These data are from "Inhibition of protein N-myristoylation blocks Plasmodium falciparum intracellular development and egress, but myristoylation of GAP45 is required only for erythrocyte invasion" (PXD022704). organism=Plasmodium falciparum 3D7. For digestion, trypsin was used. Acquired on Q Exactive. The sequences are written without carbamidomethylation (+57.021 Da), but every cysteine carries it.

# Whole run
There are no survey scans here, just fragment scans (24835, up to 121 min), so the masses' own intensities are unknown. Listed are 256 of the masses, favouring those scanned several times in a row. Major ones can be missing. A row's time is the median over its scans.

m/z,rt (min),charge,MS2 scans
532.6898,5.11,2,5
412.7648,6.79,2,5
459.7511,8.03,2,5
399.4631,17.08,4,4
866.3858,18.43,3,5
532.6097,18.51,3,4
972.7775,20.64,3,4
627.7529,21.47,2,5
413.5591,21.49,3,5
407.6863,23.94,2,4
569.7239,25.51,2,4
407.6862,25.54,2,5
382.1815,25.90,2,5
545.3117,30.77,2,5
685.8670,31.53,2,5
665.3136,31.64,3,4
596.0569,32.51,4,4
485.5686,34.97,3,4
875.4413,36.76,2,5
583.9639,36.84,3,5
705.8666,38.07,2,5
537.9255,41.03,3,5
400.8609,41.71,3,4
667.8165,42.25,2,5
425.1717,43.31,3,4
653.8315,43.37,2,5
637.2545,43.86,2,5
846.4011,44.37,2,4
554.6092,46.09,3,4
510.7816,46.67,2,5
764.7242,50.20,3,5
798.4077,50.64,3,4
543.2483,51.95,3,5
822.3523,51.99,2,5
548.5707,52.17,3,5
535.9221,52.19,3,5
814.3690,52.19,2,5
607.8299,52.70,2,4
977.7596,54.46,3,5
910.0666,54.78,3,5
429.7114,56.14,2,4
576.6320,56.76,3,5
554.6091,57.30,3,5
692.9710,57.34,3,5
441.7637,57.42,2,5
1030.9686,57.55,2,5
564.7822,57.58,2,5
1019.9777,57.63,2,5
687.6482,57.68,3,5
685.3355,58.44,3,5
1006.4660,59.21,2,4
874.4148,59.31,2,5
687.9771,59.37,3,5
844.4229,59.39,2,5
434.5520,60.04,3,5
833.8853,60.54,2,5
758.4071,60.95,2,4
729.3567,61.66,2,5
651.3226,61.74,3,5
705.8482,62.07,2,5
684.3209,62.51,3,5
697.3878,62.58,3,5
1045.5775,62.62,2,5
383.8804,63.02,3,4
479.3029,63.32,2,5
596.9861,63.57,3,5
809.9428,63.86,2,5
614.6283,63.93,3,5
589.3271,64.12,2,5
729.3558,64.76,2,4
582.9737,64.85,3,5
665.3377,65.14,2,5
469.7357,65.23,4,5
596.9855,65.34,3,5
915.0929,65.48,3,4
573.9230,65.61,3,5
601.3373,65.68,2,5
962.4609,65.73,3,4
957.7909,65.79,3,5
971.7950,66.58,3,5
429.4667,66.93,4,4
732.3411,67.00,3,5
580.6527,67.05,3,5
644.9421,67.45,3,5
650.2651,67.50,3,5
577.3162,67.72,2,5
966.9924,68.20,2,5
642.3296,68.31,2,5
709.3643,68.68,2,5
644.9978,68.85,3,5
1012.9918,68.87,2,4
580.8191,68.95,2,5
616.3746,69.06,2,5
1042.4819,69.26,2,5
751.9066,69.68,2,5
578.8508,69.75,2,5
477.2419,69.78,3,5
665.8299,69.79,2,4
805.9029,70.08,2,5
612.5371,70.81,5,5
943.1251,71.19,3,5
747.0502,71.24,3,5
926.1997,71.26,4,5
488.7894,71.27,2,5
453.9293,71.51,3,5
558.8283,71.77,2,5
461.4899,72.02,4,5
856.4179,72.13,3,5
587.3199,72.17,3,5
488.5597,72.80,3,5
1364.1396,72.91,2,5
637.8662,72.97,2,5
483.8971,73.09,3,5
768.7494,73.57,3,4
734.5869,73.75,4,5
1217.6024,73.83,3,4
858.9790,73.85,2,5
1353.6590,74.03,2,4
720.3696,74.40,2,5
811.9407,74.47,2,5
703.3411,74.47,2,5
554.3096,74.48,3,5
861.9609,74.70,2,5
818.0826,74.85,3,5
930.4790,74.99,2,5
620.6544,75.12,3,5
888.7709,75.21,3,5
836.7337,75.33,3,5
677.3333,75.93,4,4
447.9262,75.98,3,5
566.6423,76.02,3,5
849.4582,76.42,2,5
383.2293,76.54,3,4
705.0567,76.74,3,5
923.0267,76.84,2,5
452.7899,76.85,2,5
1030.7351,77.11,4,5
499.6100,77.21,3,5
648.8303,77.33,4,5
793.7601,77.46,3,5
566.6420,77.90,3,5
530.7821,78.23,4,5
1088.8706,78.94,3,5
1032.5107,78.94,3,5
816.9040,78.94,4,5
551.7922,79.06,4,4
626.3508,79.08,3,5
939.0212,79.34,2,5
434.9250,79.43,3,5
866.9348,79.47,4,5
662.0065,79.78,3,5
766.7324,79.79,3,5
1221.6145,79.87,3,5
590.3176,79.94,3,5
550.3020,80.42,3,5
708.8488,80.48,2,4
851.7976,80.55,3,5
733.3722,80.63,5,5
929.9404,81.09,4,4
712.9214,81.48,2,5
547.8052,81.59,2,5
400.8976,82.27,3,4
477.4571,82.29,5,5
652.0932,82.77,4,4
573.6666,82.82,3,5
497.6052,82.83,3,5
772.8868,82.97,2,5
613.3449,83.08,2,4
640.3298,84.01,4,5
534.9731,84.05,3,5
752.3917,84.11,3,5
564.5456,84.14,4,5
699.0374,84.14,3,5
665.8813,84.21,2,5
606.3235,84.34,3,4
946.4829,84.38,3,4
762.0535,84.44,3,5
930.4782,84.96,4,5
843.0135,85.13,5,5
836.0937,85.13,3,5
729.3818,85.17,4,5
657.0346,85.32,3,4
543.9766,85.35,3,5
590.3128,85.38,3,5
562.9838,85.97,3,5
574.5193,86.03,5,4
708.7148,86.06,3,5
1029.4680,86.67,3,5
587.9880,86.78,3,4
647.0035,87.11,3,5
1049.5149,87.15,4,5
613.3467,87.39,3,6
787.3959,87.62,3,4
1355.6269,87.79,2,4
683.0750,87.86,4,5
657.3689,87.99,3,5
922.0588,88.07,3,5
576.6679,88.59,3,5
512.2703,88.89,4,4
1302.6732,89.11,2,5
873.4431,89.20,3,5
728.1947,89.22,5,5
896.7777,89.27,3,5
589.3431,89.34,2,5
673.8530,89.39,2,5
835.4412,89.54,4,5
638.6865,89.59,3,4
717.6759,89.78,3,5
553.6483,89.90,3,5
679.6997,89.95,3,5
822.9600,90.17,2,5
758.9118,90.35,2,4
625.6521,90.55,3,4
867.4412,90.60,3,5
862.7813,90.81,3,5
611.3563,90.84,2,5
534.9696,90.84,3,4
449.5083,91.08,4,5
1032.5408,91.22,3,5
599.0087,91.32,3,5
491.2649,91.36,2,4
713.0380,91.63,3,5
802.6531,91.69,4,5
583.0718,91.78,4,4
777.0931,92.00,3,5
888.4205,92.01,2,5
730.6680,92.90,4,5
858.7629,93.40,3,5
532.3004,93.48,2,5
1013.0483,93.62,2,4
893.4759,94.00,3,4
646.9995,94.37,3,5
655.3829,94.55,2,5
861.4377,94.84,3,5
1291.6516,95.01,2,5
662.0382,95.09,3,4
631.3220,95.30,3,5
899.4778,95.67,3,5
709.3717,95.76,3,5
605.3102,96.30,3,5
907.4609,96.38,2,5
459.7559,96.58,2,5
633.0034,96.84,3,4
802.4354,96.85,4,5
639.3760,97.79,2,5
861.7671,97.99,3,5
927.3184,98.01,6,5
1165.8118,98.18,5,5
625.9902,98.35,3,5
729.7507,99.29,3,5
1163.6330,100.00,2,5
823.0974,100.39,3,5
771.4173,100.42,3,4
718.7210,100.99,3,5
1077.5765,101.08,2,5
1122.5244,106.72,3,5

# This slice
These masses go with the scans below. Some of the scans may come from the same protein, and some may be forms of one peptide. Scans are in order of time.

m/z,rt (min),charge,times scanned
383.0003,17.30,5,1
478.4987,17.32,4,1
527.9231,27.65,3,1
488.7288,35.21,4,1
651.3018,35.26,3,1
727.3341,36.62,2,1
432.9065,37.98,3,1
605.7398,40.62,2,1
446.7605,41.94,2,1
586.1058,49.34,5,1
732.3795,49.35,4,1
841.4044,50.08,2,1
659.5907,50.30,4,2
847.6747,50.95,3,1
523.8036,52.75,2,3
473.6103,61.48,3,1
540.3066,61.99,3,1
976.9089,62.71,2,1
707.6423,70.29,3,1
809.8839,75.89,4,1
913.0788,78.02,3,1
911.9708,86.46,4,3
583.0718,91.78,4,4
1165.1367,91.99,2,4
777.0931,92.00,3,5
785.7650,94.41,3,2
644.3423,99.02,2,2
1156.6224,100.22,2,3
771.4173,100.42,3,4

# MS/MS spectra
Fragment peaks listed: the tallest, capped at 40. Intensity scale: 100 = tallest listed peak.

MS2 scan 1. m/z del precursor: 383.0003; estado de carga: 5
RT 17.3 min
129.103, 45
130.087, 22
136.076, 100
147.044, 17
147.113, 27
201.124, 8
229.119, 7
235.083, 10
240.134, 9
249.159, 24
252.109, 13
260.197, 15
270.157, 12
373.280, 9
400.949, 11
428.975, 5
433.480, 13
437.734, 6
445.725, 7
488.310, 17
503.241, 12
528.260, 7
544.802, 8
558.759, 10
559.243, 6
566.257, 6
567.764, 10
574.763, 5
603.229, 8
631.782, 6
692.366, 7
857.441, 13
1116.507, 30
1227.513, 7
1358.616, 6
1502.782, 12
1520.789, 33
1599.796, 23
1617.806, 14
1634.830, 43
Candidate: YINHASHTQNEKDILK 99%
Protein: Apical sushi protein (PF3D7_0405900, Q8I1W9)
Ion assignments:
147.113 y1 +K
260.197 y2 +L
373.280 y3 +I
488.310 y4 +D
544.802 y9²⁺
692.366 y12²⁺ +ASH
1520.789 y13 +H
1634.830 y14 +N
528.260 b4
129.103 y1-H2O
130.087 y1-NH3
1502.782 y13-H2O
1617.806 y14-NH3
574.763 b10-H2O²⁺
249.159 a2
201.124 int DI-CO
229.119 int DI
252.109 int NH
136.076 imm(Y)

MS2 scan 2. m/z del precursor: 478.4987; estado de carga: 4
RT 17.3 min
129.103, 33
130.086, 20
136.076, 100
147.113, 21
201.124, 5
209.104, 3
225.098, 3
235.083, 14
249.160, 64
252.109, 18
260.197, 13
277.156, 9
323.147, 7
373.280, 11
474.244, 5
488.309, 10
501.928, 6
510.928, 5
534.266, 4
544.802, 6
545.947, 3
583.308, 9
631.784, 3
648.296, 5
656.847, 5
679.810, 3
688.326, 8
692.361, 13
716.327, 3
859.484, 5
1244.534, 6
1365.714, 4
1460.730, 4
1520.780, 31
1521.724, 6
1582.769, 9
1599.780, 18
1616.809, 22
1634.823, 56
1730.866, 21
Same neutral mass as scan 1, in a different charge state and at about the same time. Recurring here: scan 1's y1, y2, y3, y4, y9²⁺, y12²⁺, y13 and y14.
Candidate: YINHASHTQNEKDILK 99%
Protein: Apical sushi protein (PF3D7_0405900, Q8I1W9)
Ion assignments:
147.113 y1 +K
260.197 y2 +L
373.280 y3 +I
488.309 y4 +D
859.484 y7 +NEK
544.802 y9²⁺ +TQ
656.847 y11²⁺ +SH
692.361 y12²⁺ +A
1520.780 y13 +H
1634.823 y14 +N
583.308 y15³⁺ +I
277.156 b2 +YI
648.296 b11²⁺
129.103 y1-H2O
130.086 y1-NH3
1365.714 y12-H2O
1616.809 y14-H2O
1730.866 y15-NH3
249.160 a2
474.244 p-NH3⁴⁺
209.104 int HA
225.098 int SH
252.109 int NH
323.147 int NHA
136.076 imm(Y)

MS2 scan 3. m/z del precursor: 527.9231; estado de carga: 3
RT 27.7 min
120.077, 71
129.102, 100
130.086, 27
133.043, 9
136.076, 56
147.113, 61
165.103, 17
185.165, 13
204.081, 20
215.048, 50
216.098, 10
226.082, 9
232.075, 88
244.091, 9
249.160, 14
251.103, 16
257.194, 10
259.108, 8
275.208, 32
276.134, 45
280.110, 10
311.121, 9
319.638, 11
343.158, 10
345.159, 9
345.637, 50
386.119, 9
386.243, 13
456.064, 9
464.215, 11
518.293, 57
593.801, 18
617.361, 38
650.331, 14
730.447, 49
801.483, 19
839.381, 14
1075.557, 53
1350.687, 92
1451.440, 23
Candidate: ACFQNCALVNEKK 99%
Protein: Apical sushi protein (PF3D7_0405900, Q8I1W9)
Ion assignments:
147.113 y1 +K
275.208 y2 +K
518.293 y4 +NE
617.361 y5 +V
730.447 y6 +L
801.483 y7 +A
1075.557 y9 +NC
1350.687 y11 +FQ
232.075 b2 +AC
129.102 y1-H2O
130.086 y1-NH3
386.243 y3-H2O
593.801 y10-NH3²⁺
204.081 a2
216.098 int NE-CO
226.082 int NE-H2O
244.091 int NE
276.134 int FQ
345.159 int CAL
133.043 imm(C(cam))

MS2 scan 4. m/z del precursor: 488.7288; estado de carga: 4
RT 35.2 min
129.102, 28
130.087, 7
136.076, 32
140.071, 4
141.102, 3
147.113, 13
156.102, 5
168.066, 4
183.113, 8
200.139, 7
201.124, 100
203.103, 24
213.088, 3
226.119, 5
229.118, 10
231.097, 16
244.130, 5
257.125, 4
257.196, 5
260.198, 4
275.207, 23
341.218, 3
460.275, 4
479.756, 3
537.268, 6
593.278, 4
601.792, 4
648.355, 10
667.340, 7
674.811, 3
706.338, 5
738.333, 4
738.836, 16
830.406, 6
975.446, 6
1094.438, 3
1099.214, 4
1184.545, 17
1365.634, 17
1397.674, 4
Candidate: DLTEQYEDKYNYDKK 99%
Protein: Apical sushi protein (PF3D7_0405900, Q8I1W9)
Ion assignments:
147.113 y1 +K
275.207 y2 +K
667.340 y5 +NYD
830.406 y6 +Y
479.756 y7²⁺ +K
537.268 y8²⁺ +D
601.792 y9²⁺ +E
1365.634 y10 +Y
229.118 b2 +DL
129.102 y1-H2O
130.087 y1-NH3
257.196 y2-H2O
1184.545 y9-H2O
593.278 y9-NH3²⁺
674.811 y10-NH3²⁺
738.836 y11-NH3²⁺
201.124 a2
203.103 int TE-CO
213.088 int TE-H2O
231.097 int TE
244.130 int DK
136.076 imm(Y)

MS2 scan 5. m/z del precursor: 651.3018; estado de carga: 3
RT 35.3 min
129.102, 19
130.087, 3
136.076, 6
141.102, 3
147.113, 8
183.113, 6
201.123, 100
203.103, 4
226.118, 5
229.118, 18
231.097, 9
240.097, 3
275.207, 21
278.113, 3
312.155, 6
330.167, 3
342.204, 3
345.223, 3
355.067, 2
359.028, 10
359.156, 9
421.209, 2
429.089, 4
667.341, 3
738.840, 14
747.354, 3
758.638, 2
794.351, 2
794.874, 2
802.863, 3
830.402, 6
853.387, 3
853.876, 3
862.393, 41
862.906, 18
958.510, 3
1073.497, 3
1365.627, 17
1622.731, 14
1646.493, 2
Same neutral mass as scan 4, at another charge and at about the same time. Recurring here: that scan's b2, y1, y2, y5, y6 and y10.
Candidate: DLTEQYEDKYNYDKK 99%
Protein: Apical sushi protein (PF3D7_0405900, Q8I1W9)
Ion assignments:
147.113 y1 +K
275.207 y2 +K
667.341 y5 +NYD
830.402 y6 +Y
1365.627 y10
747.354 y11²⁺ +Q
1622.731 y12 +E
862.393 y13²⁺ +T
229.118 b2 +DL
330.167 b3 +T
129.102 y1-H2O
130.087 y1-NH3
738.840 y11-NH3²⁺
802.863 y12-H2O²⁺
853.387 y13-H2O²⁺
853.876 y13-NH3²⁺
312.155 b3-H2O
201.123 a2
203.103 int TE-CO
231.097 int TE
278.113 int YN
359.156 int TEQ
136.076 imm(Y)

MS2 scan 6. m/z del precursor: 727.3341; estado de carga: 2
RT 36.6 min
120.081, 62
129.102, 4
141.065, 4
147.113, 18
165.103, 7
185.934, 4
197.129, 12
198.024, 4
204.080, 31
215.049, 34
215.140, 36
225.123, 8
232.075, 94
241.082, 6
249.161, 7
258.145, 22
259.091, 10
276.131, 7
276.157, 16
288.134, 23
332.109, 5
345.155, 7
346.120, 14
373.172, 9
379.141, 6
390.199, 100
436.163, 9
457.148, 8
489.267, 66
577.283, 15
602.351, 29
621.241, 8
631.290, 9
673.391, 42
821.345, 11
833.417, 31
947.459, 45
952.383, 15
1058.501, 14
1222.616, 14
Compared with scan 3, this peptide measures about 128.09 Da lighter. Recurring here: that scan's b2 and y1. Shifted by that mass: scan 3's y4 to 390.199 (y3 here), y5 to 489.267 (y4 here), y6 to 602.351 (y5 here), y7 to 673.391 (y6 here), y9 to 947.459 (y8 here).
Candidate: ACFQNCALVNEK 99%
Protein: Apical sushi protein (PF3D7_0405900, Q8I1W9)
Ion assignments:
147.113 y1 +K
276.157 y2 +E
390.199 y3 +N
489.267 y4 +V
602.351 y5 +L
673.391 y6 +A
833.417 y7 +C
947.459 y8 +N
232.075 b2 +AC
379.141 b3 +F
621.241 b5 +QN
129.102 y1-H2O
258.145 y2-H2O
373.172 y3-NH3
1058.501 y9-NH3
204.080 a2
346.120 int NCA
436.163 int CFQ
120.081 imm(F)

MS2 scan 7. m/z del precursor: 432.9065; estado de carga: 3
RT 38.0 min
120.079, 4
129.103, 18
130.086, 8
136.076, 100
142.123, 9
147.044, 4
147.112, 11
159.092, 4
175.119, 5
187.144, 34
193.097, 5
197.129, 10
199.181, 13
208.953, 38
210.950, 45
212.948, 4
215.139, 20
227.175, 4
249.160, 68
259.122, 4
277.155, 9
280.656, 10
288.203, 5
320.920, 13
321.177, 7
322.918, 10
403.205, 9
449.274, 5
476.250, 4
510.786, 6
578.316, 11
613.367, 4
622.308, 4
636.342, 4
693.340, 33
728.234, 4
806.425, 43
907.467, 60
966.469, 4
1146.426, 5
Candidate: YLLTLDEKSSK 99%
Protein: 40S ribosomal protein S9, putative (PF3D7_0520000, Q8I3R0)
Ion assignments:
147.112 y1 +K
321.177 y3 +SS
449.274 y4 +K
578.316 y5 +E
693.340 y6 +D
806.425 y7 +L
907.467 y8 +T
510.786 y9²⁺ +L
277.155 b2 +YL
129.103 y1-H2O
130.086 y1-NH3
280.656 y5-H2O²⁺
249.160 a2
187.144 int LT-CO
197.129 int LT-H2O
199.181 int LL-CO
215.139 int LT
227.175 int LL
136.076 imm(Y)

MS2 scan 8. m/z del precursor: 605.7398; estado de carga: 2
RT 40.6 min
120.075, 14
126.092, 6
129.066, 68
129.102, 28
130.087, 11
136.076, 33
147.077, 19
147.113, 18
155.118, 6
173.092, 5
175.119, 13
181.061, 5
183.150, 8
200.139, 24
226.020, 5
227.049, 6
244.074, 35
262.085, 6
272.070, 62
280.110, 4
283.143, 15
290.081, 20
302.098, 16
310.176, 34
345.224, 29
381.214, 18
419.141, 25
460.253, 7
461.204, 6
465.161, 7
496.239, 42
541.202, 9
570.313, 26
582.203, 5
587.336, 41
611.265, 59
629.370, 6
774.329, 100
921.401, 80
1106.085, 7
Candidate: ECFYDDAYK 99%
Protein: Apical sushi protein (PF3D7_0405900, Q8I1W9)
Ion assignments:
147.113 y1 +K
310.176 y2 +Y
381.214 y3 +A
496.239 y4 +D
611.265 y5 +D
774.329 y6 +Y
921.401 y7 +F
461.204 y7²⁺
290.081 b2 +EC
129.102 y1-H2O
130.087 y1-NH3
272.070 b2-H2O
419.141 b3-H2O
582.203 b4-H2O
262.085 a2
302.098 int DDA
465.161 int YDDA
136.076 imm(Y)

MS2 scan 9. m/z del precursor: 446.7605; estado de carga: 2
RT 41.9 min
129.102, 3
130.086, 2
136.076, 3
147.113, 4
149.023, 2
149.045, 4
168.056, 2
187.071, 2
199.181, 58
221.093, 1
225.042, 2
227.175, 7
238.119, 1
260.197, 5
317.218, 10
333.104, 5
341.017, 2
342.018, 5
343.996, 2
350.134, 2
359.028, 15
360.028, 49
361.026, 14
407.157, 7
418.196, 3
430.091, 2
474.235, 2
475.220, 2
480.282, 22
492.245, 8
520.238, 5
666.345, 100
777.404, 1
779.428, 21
Candidate: LIGEYGLK 99%
Protein: 40S ribosomal protein S9, putative (PF3D7_0520000, Q8I3R0)
Ion assignments:
147.113 y1 +K
260.197 y2 +L
317.218 y3 +G
480.282 y4 +Y
666.345 y6 +GE
779.428 y7 +I
227.175 b2 +LI
129.102 y1-H2O
130.086 y1-NH3
199.181 a2
187.071 int GE
221.093 int YG
350.134 int GEY
407.157 int GEYG
136.076 imm(Y)

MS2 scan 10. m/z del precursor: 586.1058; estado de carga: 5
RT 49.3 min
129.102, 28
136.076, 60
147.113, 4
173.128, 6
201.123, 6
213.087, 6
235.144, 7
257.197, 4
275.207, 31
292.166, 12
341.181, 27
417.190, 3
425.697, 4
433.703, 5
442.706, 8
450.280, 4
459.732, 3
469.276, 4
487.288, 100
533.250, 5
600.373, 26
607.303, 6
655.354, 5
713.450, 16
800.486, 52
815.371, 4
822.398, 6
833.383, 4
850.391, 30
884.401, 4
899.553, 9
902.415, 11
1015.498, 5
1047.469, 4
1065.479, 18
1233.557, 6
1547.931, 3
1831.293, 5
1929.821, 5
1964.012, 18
Candidate: YKVTDNEICVRPTNSSYVSLIPDKK 90%
Protein: Apical sushi protein (PF3D7_0405900, Q8I1W9)
Ion assignments:
147.113 y1 +K
275.207 y2 +K
487.288 y4 +PD
600.373 y5 +I
713.450 y6 +L
800.486 y7 +S
899.553 y8 +V
450.280 y8²⁺
1964.012 y17
655.354 y17³⁺
292.166 b2 +YK
607.303 b5 +VTD
850.391 b7 +NE
425.697 b7²⁺
129.102 y1-H2O
257.197 y2-H2O
469.276 y4-H2O
235.144 y4-H2O²⁺
833.383 b7-NH3
417.190 b7-NH3²⁺
822.398 a7
173.128 int VT-CO
201.123 int VT
213.087 int PD
341.181 int PDK
136.076 imm(Y)

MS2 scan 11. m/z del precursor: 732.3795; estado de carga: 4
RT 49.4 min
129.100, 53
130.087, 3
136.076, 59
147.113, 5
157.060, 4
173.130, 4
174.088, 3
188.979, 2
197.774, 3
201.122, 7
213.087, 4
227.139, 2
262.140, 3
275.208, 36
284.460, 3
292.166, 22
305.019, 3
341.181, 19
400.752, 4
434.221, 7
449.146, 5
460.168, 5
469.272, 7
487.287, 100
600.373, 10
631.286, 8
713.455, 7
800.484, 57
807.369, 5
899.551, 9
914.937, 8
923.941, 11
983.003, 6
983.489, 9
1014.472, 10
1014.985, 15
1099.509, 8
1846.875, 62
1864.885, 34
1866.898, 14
The same neutral mass as scan 10, at another charge and at about the same time. The peaks in common include scan 10's b2, y1, y2, y4, y5, y6, y7 and y8.
Candidate: YKVTDNEICVRPTNSSYVSLIPDKK 90%
Protein: Apical sushi protein (PF3D7_0405900, Q8I1W9)
Ion assignments:
147.113 y1 +K
275.208 y2 +K
487.287 y4 +PD
600.373 y5 +I
713.455 y6 +L
800.484 y7 +S
400.752 y7²⁺
899.551 y8 +V
292.166 b2 +YK
1864.885 b16
1014.472 b17²⁺ +Y
130.087 y1-NH3
469.272 y4-H2O
1846.875 b16-H2O
923.941 b16-H2O²⁺
173.130 int VT-CO
201.122 int VT
213.087 int PD
341.181 int PDK
460.168 int TDNE
136.076 imm(Y)

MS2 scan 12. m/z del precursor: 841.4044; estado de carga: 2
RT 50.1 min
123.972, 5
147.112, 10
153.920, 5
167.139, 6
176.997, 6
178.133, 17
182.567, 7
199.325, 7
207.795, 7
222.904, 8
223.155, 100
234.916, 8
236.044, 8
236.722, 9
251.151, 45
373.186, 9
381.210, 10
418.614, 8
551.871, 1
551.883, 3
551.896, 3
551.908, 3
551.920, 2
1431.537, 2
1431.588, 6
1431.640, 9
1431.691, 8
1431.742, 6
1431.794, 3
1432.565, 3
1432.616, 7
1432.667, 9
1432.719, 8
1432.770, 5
Candidate: unidentified

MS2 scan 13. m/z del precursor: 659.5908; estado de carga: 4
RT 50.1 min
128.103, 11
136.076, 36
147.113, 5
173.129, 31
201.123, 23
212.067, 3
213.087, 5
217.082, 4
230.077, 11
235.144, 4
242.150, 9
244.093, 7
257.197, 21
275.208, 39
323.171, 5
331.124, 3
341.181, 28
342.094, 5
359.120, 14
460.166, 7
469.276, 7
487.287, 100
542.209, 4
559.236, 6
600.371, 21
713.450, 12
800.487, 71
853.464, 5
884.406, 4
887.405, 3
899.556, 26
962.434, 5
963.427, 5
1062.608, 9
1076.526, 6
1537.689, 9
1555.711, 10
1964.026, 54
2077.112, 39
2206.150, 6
Against scan 11, the neutral mass is about 291.15 Da lighter. Recurring here: scan 11's y1, y2, y4, y5, y6, y7 and y8.
Candidate: VTDNEICVRPTNSSYVSLIPDKK 99%
Protein: Apical sushi protein (PF3D7_0405900, Q8I1W9)
Ion assignments:
147.113 y1 +K
275.208 y2 +K
487.287 y4 +PD
600.371 y5 +I
713.450 y6 +L
800.487 y7 +S
899.556 y8 +V
1964.026 y17
2077.112 y18 +I
2206.150 y19 +E
201.123 b2 +VT
559.236 b5 +DNE
257.197 y2-H2O
469.276 y4-H2O
235.144 y4-H2O²⁺
542.209 b5-NH3
1555.711 b14-H2O
173.129 a2
213.087 int PD
217.082 int TD
230.077 int DN
244.093 int NE
331.124 int TDN
341.181 int PDK
359.120 int DNE
460.166 int TDNE
136.076 imm(Y)

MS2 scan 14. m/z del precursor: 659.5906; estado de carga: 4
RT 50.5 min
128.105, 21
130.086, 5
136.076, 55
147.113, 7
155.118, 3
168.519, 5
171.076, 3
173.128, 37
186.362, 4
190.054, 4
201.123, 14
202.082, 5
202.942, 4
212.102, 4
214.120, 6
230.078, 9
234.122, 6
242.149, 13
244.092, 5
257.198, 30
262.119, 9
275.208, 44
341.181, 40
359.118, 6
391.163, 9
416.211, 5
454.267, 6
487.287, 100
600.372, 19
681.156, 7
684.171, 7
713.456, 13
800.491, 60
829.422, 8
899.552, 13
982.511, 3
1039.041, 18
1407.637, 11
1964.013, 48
The same precursor as scan 13 and at about the same time. Shared peaks include that scan's y1, y2, y4, y5, y6, y7, y8 and y17.
Candidate: VTDNEICVRPTNSSYVSLIPDKK 90%
Protein: Apical sushi protein (PF3D7_0405900, Q8I1W9)
Ion assignments:
147.113 y1 +K
275.208 y2 +K
487.287 y4 +PD
600.372 y5 +I
713.456 y6 +L
800.491 y7 +S
899.552 y8 +V
1964.013 y17
982.511 y17²⁺
201.123 b2 +VT
130.086 y1-NH3
257.198 y2-H2O
173.128 a2
202.082 int NS
230.078 int DN
244.092 int NE
341.181 int PDK
359.118 int DNE
416.211 int CVR
454.267 int IPDK
136.076 imm(Y)

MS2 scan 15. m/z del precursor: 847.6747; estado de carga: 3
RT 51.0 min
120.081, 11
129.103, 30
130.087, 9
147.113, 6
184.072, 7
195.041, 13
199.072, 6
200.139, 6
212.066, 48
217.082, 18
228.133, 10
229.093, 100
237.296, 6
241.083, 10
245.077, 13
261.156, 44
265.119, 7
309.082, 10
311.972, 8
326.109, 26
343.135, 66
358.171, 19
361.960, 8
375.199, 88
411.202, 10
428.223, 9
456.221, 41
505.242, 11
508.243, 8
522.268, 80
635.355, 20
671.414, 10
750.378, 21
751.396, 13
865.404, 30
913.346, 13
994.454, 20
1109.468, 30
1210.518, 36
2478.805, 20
Candidate: NNNIDDNEEDGTTDEDDLFNNK 99%
Protein: Apical sushi protein (PF3D7_0405900, Q8I1W9)
Ion assignments:
147.113 y1 +K
261.156 y2 +N
375.199 y3 +N
522.268 y4 +F
635.355 y5 +L
750.378 y6 +D
865.404 y7 +D
994.454 y8 +E
1109.468 y9 +D
1210.518 y10 +T
229.093 b2 +NN
343.135 b3 +N
456.221 b4 +I
129.103 y1-H2O
130.087 y1-NH3
358.171 y3-NH3
505.242 y4-NH3
212.066 b2-NH3
326.109 b3-NH3
428.223 a4
199.072 int TD-H2O
200.139 int NI-CO
217.082 int TD
228.133 int NI
245.077 int ED
120.081 imm(F)

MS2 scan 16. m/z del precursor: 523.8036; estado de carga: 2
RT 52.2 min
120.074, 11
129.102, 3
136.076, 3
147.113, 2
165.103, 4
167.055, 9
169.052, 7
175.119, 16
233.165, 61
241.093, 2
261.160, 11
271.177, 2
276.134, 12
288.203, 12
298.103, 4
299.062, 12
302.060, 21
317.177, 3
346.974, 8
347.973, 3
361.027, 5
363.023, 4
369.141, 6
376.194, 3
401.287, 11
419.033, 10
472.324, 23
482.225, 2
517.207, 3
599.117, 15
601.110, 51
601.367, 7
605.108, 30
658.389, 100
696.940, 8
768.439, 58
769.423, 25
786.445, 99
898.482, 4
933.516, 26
Candidate: IFQGEALLR 99%
Protein: 40S ribosomal protein S9, putative (PF3D7_0520000, Q8I3R0)
Ion assignments:
175.119 y1 +R
288.203 y2 +L
401.287 y3 +L
472.324 y4 +A
601.367 y5 +E
658.389 y6 +G
786.445 y7 +Q
933.516 y8 +F
261.160 b2 +IF
271.177 y2-NH3
768.439 y7-H2O
769.423 y7-NH3
233.165 a2
276.134 int FQ

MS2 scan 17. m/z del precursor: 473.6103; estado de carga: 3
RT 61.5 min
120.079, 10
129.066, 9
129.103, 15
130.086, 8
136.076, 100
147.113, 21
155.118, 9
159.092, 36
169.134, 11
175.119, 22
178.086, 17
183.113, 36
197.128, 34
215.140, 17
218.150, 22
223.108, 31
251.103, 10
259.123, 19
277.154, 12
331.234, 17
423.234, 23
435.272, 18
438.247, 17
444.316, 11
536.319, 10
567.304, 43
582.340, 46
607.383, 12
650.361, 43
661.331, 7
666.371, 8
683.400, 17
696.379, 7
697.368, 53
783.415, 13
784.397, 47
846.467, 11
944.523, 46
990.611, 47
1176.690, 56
Candidate: EIWRVQYLLAK 99%
Protein: 40S ribosomal protein S9, putative (PF3D7_0520000, Q8I3R0)
Ion assignments:
147.113 y1 +K
218.150 y2 +A
331.234 y3 +L
444.316 y4 +L
607.383 y5 +Y
990.611 y8 +RVQ
1176.690 y9 +W
129.103 y1-H2O
130.086 y1-NH3
567.304 b4-H2O
666.371 b5-H2O
215.140 a2
277.154 int YL
136.076 imm(Y)
159.092 imm(W)

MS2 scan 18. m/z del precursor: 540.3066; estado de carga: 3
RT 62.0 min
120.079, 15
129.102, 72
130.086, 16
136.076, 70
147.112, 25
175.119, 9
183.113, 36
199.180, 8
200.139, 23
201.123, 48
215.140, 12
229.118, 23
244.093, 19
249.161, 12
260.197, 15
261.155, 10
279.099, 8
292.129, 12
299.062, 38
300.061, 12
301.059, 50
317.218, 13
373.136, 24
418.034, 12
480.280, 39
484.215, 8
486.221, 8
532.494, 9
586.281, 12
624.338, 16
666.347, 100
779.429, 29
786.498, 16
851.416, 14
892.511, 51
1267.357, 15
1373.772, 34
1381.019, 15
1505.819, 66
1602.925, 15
Against scan 9, the neutral mass is about 726.39 Da heavier. The peaks in common include that scan's y1, y2, y3, y4, y6 and y7.
Candidate: LDQELKLIGEYGLK 99%
Protein: 40S ribosomal protein S9, putative (PF3D7_0520000, Q8I3R0)
Ion assignments:
147.112 y1 +K
260.197 y2 +L
317.218 y3 +G
480.280 y4 +Y
666.347 y6 +GE
779.429 y7 +I
892.511 y8 +L
1505.819 y13
229.118 b2 +LD
486.221 b4 +QE
129.102 y1-H2O
130.086 y1-NH3
1373.772 y12-NH3
201.123 a2
244.093 int DQ
373.136 int DQE
136.076 imm(Y)

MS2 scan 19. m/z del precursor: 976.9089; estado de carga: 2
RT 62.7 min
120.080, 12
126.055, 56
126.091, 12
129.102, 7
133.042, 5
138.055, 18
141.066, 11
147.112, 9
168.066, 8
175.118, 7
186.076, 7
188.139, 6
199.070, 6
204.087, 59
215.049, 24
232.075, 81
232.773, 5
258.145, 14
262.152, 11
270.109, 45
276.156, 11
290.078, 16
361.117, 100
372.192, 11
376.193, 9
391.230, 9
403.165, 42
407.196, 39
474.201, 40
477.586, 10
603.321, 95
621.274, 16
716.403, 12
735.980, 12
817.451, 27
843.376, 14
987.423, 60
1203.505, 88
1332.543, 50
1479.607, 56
Candidate: ACELFESEGSCYLMEK 99%
Protein: Apical sushi protein (PF3D7_0405900, Q8I1W9)
Ion assignments:
147.112 y1 +K
276.156 y2 +E
407.196 y3 +M
843.376 y6 +CYL
987.423 y8 +GS
1203.505 y10 +SE
1332.543 y11 +E
1479.607 y12 +F
232.075 b2 +AC
361.117 b3 +E
474.201 b4 +L
621.274 b5 +F
129.102 y1-H2O
258.145 y2-H2O
290.078 int CE
403.165 int CEL
120.080 imm(F)
133.042 imm(C(cam))

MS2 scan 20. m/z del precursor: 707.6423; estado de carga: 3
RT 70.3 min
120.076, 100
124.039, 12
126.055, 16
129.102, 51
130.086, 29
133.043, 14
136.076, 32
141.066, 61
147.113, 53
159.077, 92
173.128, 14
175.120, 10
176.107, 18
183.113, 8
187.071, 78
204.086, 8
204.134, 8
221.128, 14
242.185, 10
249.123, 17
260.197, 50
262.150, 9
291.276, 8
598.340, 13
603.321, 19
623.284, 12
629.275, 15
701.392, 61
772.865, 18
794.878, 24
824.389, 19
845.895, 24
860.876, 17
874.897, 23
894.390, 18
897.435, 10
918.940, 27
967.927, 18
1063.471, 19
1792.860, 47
Candidate: unknown

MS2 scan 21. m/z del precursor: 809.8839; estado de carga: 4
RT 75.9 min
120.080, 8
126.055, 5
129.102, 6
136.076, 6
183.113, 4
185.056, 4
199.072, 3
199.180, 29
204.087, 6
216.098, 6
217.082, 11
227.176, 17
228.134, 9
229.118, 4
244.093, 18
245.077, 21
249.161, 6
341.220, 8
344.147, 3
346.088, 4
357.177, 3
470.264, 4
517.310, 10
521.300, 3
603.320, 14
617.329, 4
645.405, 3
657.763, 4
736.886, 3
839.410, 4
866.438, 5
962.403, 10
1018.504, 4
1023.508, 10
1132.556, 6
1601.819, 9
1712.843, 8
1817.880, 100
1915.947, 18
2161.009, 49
Candidate: IINEFDDDIDEVSEENLLNDEEKKQNK selected as M+1 99%
Protein: Apical sushi protein (PF3D7_0405900, Q8I1W9)
Ion assignments:
517.310 y4
645.405 y5 +K
1018.504 y8 +DEE
1132.556 y9 +N
736.886 y12²⁺ +NLL
1601.819 y13 +E
1817.880 y15 +SE
1023.508 y17²⁺ +EV
2161.009 y18 +D
227.176 b2 +II
341.220 b3 +N
470.264 b4 +E
617.329 b5 +F
962.403 b8 +DDD
129.102 y1-H2O
1712.843 y14-H2O
199.180 a2
199.072 int SE-H2O
216.098 int NE-CO
217.082 int SE
228.134 int IN
229.118 int DI
244.093 int NE
245.077 int DE
344.147 int DDI
346.088 int DDD
357.177 int INE
120.080 imm(F)

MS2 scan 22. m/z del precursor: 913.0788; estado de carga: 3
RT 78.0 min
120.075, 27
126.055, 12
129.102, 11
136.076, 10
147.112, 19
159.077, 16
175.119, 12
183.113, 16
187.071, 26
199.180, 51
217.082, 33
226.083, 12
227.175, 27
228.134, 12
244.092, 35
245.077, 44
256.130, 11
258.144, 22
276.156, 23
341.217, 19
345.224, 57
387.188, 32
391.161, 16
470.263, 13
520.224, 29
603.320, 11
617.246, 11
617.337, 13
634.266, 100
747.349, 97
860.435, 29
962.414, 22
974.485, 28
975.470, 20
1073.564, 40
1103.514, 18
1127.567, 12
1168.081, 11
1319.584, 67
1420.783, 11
Candidate: IINEFDDDIDEVSEENLLNDEEK 99%
Protein: Apical sushi protein (PF3D7_0405900, Q8I1W9)
Ion assignments:
147.112 y1 +K
276.156 y2 +E
520.224 y4 +DE
634.266 y5 +N
747.349 y6 +L
860.435 y7 +L
974.485 y8 +N
1103.514 y9 +E
227.175 b2 +II
341.217 b3 +N
470.263 b4 +E
617.337 b5 +F
962.414 b8 +DDD
1319.584 b11 +IDE
129.102 y1-H2O
258.144 y2-H2O
387.188 y3-H2O
617.246 y5-NH3
199.180 a2
217.082 int SE
226.083 int NE-H2O
228.134 int IN
244.092 int NE
245.077 int DE
391.161 int NEF

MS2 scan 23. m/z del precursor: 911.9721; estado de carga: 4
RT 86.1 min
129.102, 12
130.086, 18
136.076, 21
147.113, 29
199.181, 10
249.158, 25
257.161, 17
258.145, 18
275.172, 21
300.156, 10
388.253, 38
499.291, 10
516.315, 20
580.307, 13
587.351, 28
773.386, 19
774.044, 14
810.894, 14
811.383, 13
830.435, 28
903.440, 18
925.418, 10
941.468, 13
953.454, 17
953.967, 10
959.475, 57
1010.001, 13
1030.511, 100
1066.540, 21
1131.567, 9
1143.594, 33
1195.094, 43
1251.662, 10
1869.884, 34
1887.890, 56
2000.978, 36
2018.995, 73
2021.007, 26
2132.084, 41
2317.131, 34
Candidate: VETHICANLNEKPNPSTLLEGALIAENEAQLQK 99%
Protein: Apical sushi protein (PF3D7_0405900, Q8I1W9)
Ion assignments:
147.113 y1 +K
275.172 y2 +Q
388.253 y3 +L
516.315 y4 +Q
587.351 y5 +A
830.435 y7 +NE
959.475 y8 +E
1030.511 y9 +A
1143.594 y10 +I
580.307 b5
811.383 b7 +CA
925.418 b8 +N
810.894 b14²⁺
953.454 b17²⁺ +PST
2018.995 b18 +L
1010.001 b18²⁺
2132.084 b19 +L
1066.540 b19²⁺
773.386 b21³⁺ +EG
1195.094 b22²⁺ +A
129.102 y1-H2O
130.086 y1-NH3
257.161 y2-H2O
258.145 y2-NH3
499.291 y4-NH3
941.468 y8-H2O
1887.890 b17-H2O
2000.978 b18-H2O
300.156 int LEG

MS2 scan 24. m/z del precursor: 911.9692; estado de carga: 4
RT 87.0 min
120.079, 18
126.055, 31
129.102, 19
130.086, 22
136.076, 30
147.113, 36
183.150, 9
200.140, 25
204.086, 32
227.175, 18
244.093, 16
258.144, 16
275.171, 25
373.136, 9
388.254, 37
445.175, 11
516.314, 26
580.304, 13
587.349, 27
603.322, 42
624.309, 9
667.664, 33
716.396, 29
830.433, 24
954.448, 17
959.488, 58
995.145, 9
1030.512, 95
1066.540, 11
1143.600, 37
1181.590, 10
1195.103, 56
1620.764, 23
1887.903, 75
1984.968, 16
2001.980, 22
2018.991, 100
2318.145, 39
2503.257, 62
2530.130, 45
Same precursor as scan 23. Recurring here: scan 23's y2, y3, y4, y5, y7, y8, y9 and y10.
Candidate: VETHICANLNEKPNPSTLLEGALIAENEAQLQK 99%
Protein: Apical sushi protein (PF3D7_0405900, Q8I1W9)
Ion assignments:
147.113 y1 +K
275.171 y2 +Q
388.254 y3 +L
516.314 y4 +Q
587.349 y5 +A
716.396 y6 +E
830.433 y7 +N
959.488 y8 +E
1030.512 y9 +A
1143.600 y10 +I
580.304 b5
1620.764 b14
2018.991 b18
1066.540 b19²⁺ +L
2318.145 b21 +EG
1195.103 b22²⁺ +A
129.102 y1-H2O
130.086 y1-NH3
258.144 y2-NH3
1887.903 b17-H2O
2001.980 b18-NH3
227.175 int LL
244.093 int NE
373.136 int ENE

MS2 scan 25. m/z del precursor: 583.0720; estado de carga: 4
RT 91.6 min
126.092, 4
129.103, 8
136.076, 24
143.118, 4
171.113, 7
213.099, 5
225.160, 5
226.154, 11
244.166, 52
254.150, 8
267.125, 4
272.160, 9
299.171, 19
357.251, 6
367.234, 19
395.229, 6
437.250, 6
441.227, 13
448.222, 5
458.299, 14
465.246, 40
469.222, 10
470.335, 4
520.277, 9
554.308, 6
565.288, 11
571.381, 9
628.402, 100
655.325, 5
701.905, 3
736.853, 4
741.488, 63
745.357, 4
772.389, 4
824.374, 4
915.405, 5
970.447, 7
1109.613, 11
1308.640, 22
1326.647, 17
Candidate: QGLLGENEEKLDYVLGLTLPK 99%
Protein: 40S ribosomal protein S9, putative (PF3D7_0520000, Q8I3R0)
Ion assignments:
244.166 y2 +PK
357.251 y3 +L
458.299 y4 +T
571.381 y5 +L
628.402 y6 +G
741.488 y7 +L
299.171 b3 +QGL
970.447 b9
1326.647 b12 +KLD
745.357 b13²⁺ +Y
129.103 y1-H2O
226.154 y2-H2O
395.229 b4-NH3
824.374 b8-NH3
1308.640 b12-H2O
736.853 b13-NH3²⁺
143.118 int GL-CO
171.113 int GL
254.150 int GLT-H2O
272.160 int GLT
520.277 int KLDY
136.076 imm(Y)

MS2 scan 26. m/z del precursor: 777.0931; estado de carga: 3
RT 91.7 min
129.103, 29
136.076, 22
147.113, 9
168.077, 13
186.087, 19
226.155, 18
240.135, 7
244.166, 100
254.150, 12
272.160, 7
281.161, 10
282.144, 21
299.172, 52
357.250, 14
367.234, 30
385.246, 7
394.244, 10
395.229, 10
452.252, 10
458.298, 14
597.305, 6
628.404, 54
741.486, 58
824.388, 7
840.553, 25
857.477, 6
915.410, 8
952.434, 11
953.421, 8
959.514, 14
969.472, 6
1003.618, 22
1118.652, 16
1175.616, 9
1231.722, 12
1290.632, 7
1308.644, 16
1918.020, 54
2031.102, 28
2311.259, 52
Same neutral mass as scan 25, in a different charge state and at about the same time. The peaks in common include that scan's b3, y2, y3, y4, y6 and y7.
Candidate: QGLLGENEEKLDYVLGLTLPK 99%
Protein: 40S ribosomal protein S9, putative (PF3D7_0520000, Q8I3R0)
Ion assignments:
147.113 y1 +K
244.166 y2 +P
357.250 y3 +L
458.298 y4 +T
628.404 y6 +GL
741.486 y7 +L
840.553 y8 +V
1003.618 y9 +Y
1118.652 y10 +D
1231.722 y11 +L
1918.020 y17
959.514 y17²⁺
2031.102 y18 +L
186.087 b2 +QG
299.172 b3 +L
129.103 y1-H2O
226.155 y2-H2O
857.477 y15-H2O²⁺
168.077 b2-H2O
281.161 b3-H2O
282.144 b3-NH3
394.244 b4-H2O
395.229 b4-NH3
452.252 b5-NH3
952.434 b9-H2O
953.421 b9-NH3
1308.644 b12-H2O
254.150 int GLT-H2O
272.160 int GLT
385.246 int LGLT
136.076 imm(Y)

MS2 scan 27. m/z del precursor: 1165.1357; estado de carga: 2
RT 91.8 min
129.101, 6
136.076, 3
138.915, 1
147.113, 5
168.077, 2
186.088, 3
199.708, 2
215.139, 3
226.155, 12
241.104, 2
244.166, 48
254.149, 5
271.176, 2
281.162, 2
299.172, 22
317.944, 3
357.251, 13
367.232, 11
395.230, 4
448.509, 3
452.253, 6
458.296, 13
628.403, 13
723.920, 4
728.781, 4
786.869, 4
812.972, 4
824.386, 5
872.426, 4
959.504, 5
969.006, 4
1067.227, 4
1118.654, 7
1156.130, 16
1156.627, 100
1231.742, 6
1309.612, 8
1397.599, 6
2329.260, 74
Same neutral mass as scan 26, in a different charge state and at about the same time. Recurring here: that scan's y1, y2, y3, y4, y6, y10, y11 and y17²⁺.
Candidate: QGLLGENEEKLDYVLGLTLPK 99%
Protein: 40S ribosomal protein S9, putative (PF3D7_0520000, Q8I3R0)
Ion assignments:
147.113 y1 +K
244.166 y2 +P
357.251 y3 +L
458.296 y4 +T
628.403 y6 +GL
1118.654 y10
1231.742 y11 +L
959.504 y17²⁺
186.088 b2 +QG
299.172 b3 +L
129.101 y1-H2O
226.155 y2-H2O
168.077 b2-H2O
281.162 b3-H2O
395.230 b4-NH3
452.253 b5-NH3
824.386 b8-NH3
1309.612 b12-NH3
271.176 a3
1156.130 p-H2O²⁺
1156.627 p-NH3²⁺
2329.260 p
215.139 int LT
136.076 imm(Y)

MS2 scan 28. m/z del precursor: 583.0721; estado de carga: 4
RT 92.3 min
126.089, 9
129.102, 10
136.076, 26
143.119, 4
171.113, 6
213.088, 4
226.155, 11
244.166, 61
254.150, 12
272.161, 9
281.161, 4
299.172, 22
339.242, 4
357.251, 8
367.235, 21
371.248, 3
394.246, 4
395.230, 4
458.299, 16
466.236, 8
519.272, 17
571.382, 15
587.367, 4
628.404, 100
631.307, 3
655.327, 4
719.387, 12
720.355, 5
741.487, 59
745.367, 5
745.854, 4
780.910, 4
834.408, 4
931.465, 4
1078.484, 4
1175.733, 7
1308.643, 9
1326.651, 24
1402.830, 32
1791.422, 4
The same precursor as scan 25. Recurring here: that scan's b12, b13²⁺, y2, y3, y4, y5, y6 and y7.
Candidate: QGLLGENEEKLDYVLGLTLPK 90%
Protein: 40S ribosomal protein S9, putative (PF3D7_0520000, Q8I3R0)
Ion assignments:
244.166 y2 +PK
357.251 y3 +L
458.299 y4 +T
571.382 y5 +L
628.404 y6 +G
741.487 y7 +L
371.248 y7²⁺
299.172 b3 +QGL
1326.651 b12
745.367 b13²⁺ +Y
129.102 y1-H2O
226.155 y2-H2O
339.242 y3-H2O
281.161 b3-H2O
394.246 b4-H2O
395.230 b4-NH3
1308.643 b12-H2O
143.119 int GL-CO
171.113 int GL
254.150 int GLT-H2O
272.161 int GLT
136.076 imm(Y)

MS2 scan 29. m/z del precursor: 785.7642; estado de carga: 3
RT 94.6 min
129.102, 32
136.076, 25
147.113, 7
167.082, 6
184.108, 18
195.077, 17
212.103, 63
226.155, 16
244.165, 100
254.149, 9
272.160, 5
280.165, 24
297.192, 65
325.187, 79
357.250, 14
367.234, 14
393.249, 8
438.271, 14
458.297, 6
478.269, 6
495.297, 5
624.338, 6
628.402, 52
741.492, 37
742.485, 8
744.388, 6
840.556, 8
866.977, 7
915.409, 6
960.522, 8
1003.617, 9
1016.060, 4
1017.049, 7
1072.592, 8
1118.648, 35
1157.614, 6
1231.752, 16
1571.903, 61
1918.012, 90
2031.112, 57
Compared with scan 28, the neutral mass is about 26.01 Da heavier. Shared peaks include scan 28's y2, y3, y4, y6 and y7. Shifted by that mass: that scan's b3 to 325.187.
Candidate: [Delta:H(2)C(2)]-QGLLGENEEKLDYVLGLTLPK 90%
Protein: 40S ribosomal protein S9, putative (PF3D7_0520000, Q8I3R0)
Ion assignments:
147.113 y1 +K
244.165 y2 +P
357.250 y3 +L
458.297 y4 +T
628.402 y6 +GL
741.492 y7 +L
840.556 y8 +V
1003.617 y9 +Y
1118.648 y10 +D
1918.012 y17
2031.112 y18 +L
1016.060 y18²⁺
1072.592 y19²⁺ +L
212.103 b2 +[Delta:H(2)C(2)]-QG
325.187 b3 +L
438.271 b4 +L
495.297 b5 +G
624.338 b6 +E
129.102 y1-H2O
226.155 y2-H2O
195.077 b2-NH3
478.269 b5-NH3
184.108 a2
297.192 a3
254.149 int GLT-H2O
272.160 int GLT
136.076 imm(Y)

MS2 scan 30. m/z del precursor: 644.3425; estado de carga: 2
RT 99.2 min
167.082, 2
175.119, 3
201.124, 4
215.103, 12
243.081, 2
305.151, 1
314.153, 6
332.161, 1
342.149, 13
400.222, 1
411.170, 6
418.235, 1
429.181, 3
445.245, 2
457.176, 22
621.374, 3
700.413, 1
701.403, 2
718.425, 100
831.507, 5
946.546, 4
Candidate: [Gln->pyro-Glu]-QMVDIPSFLVR 99%
Protein: 40S ribosomal protein S9, putative (PF3D7_0520000, Q8I3R0)
Ion assignments:
175.119 y1 +R
621.374 y5
718.425 y6 +P
831.507 y7 +I
946.546 y8 +D
243.081 b2 +[Gln->pyro-Glu]-QM
342.149 b3 +V
457.176 b4 +D
700.413 y6-H2O
701.403 y6-NH3
314.153 a3
429.181 a4
215.103 int VD
332.161 int PSF
445.245 int IPSF

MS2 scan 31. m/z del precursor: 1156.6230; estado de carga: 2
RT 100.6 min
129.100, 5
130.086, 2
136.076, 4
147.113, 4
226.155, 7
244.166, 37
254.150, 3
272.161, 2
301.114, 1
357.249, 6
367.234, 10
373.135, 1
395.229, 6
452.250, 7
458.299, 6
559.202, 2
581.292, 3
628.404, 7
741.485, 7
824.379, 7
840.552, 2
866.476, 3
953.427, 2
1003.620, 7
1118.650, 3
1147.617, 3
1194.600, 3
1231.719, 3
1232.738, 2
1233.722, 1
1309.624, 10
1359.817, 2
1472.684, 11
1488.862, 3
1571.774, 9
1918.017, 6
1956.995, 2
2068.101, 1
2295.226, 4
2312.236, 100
Relative to scan 27, the neutral mass is about 17.03 Da lighter. The peaks in common include that scan's y1, y2, y3, y4, y6, y10 and y11.
Candidate: [Gln->pyro-Glu]-QGLLGENEEKLDYVLGLTLPK 99%
Protein: 40S ribosomal protein S9, putative (PF3D7_0520000, Q8I3R0)
Ion assignments:
147.113 y1 +K
244.166 y2 +P
357.249 y3 +L
458.299 y4 +T
628.404 y6 +GL
741.485 y7 +L
840.552 y8 +V
1003.620 y9 +Y
1118.650 y10 +D
1231.719 y11 +L
1359.817 y12 +K
1488.862 y13 +E
866.476 y15²⁺ +NE
1918.017 y17 +GE
395.229 b4
452.250 b5 +G
581.292 b6 +E
824.379 b8 +NE
953.427 b9 +E
1194.600 b11 +KL
1309.624 b12 +D
1472.684 b13 +Y
1571.774 b14 +V
130.086 y1-NH3
226.155 y2-H2O
254.150 a3
367.234 a4
1147.617 p-H2O²⁺
2312.236 p
272.161 int GLT
301.114 int GEN
373.135 int ENE
136.076 imm(Y)

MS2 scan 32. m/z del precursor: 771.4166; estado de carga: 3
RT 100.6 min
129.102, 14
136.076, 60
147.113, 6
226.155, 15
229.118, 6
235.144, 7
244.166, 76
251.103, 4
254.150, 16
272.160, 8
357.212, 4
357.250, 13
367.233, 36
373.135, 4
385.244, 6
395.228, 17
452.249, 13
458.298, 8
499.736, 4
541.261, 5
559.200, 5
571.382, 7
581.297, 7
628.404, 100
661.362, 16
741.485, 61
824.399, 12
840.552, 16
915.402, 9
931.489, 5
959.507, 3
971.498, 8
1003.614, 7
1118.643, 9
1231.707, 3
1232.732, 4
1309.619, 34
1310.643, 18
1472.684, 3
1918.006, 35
The same neutral mass as scan 31, in a different charge state and at about the same time. Shared peaks include that scan's y4, y6, y7, y8, y9, y10, y11 and y17.
Candidate: [Gln->pyro-Glu]-QGLLGENEEKLDYVLGLTLPK 99%
Protein: 40S ribosomal protein S9, putative (PF3D7_0520000, Q8I3R0)
Ion assignments:
147.113 y1 +K
244.166 y2 +P
357.250 y3 +L
458.298 y4 +T
571.382 y5 +L
628.404 y6 +G
741.485 y7 +L
840.552 y8 +V
1003.614 y9 +Y
1118.643 y10 +D
1231.707 y11 +L
1918.006 y17
959.507 y17²⁺
395.228 b4
452.249 b5 +G
581.297 b6 +E
541.261 b10²⁺
1309.619 b12 +LD
1472.684 b13 +Y
129.102 y1-H2O
226.155 y2-H2O
254.150 a3
367.233 a4
229.118 int LD
272.160 int GLT
357.212 int KLD
373.135 int ENE
385.244 int LGLT
136.076 imm(Y)

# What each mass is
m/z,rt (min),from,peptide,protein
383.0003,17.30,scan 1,YINHASHTQNEKDILK,Apical sushi protein (Q8I1W9)
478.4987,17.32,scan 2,YINHASHTQNEKDILK,Apical sushi protein (Q8I1W9)
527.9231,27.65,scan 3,ACFQNCALVNEKK,Apical sushi protein (Q8I1W9)
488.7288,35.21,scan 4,DLTEQYEDKYNYDKK,Apical sushi protein (Q8I1W9)
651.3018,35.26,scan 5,DLTEQYEDKYNYDKK,Apical sushi protein (Q8I1W9)
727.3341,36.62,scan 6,ACFQNCALVNEK,Apical sushi protein (Q8I1W9)
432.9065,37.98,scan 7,YLLTLDEKSSK,"40S ribosomal protein S9, putative (Q8I3R0)"
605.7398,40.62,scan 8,ECFYDDAYK,Apical sushi protein (Q8I1W9)
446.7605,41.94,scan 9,LIGEYGLK,"40S ribosomal protein S9, putative (Q8I3R0)"
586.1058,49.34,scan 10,YKVTDNEICVRPTNSSYVSLIPDKK,Apical sushi protein (Q8I1W9)
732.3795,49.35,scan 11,YKVTDNEICVRPTNSSYVSLIPDKK,Apical sushi protein (Q8I1W9)
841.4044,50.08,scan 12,unassigned,-
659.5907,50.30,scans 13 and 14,VTDNEICVRPTNSSYVSLIPDKK,Apical sushi protein (Q8I1W9)
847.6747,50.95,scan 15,NNNIDDNEEDGTTDEDDLFNNK,Apical sushi protein (Q8I1W9)
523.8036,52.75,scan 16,IFQGEALLR,"40S ribosomal protein S9, putative (Q8I3R0)"
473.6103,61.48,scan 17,EIWRVQYLLAK,"40S ribosomal protein S9, putative (Q8I3R0)"
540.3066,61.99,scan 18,LDQELKLIGEYGLK,"40S ribosomal protein S9, putative (Q8I3R0)"
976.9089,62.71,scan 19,ACELFESEGSCYLMEK,Apical sushi protein (Q8I1W9)
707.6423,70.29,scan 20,unassigned,-
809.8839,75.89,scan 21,IINEFDDDIDEVSEENLLNDEEKKQNK selected as M+1,Apical sushi protein (Q8I1W9)
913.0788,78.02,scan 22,IINEFDDDIDEVSEENLLNDEEK,Apical sushi protein (Q8I1W9)
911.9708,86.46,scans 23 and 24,VETHICANLNEKPNPSTLLEGALIAENEAQLQK,Apical sushi protein (Q8I1W9)
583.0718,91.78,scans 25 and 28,QGLLGENEEKLDYVLGLTLPK,"40S ribosomal protein S9, putative (Q8I3R0)"
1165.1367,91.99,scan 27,QGLLGENEEKLDYVLGLTLPK,"40S ribosomal protein S9, putative (Q8I3R0)"
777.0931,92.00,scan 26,QGLLGENEEKLDYVLGLTLPK,"40S ribosomal protein S9, putative (Q8I3R0)"
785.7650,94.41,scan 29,[Delta:H(2)C(2)]-QGLLGENEEKLDYVLGLTLPK,"40S ribosomal protein S9, putative (Q8I3R0)"
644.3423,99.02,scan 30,[Gln->pyro-Glu]-QMVDIPSFLVR,"40S ribosomal protein S9, putative (Q8I3R0)"
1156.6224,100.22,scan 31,[Gln->pyro-Glu]-QGLLGENEEKLDYVLGLTLPK,"40S ribosomal protein S9, putative (Q8I3R0)"
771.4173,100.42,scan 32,[Gln->pyro-Glu]-QGLLGENEEKLDYVLGLTLPK,"40S ribosomal protein S9, putative (Q8I3R0)"

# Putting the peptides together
- Scans 1, 2, 3, 4, 5, 6, 8, 10, 11, 13, 14, 15, 19, 21, 22, 23 and 24: 12 peptides of Apical sushi protein (PF3D7_0405900, Q8I1W9). These scans cover residues 182-203, 238-253, 411-432, 463-489, 513-527, 553-568, 585-617 and 622-646 of its 731 residues.
- Scans 7, 9, 16, 17, 18, 25, 26, 27, 28, 29, 30, 31 and 32: 7 peptides of 40S ribosomal protein S9, putative (PF3D7_0520000, Q8I3R0). These scans cover residues 24-37, 41-51, 58-68, 70-78, 83-103 and 139-149 of its 189 residues.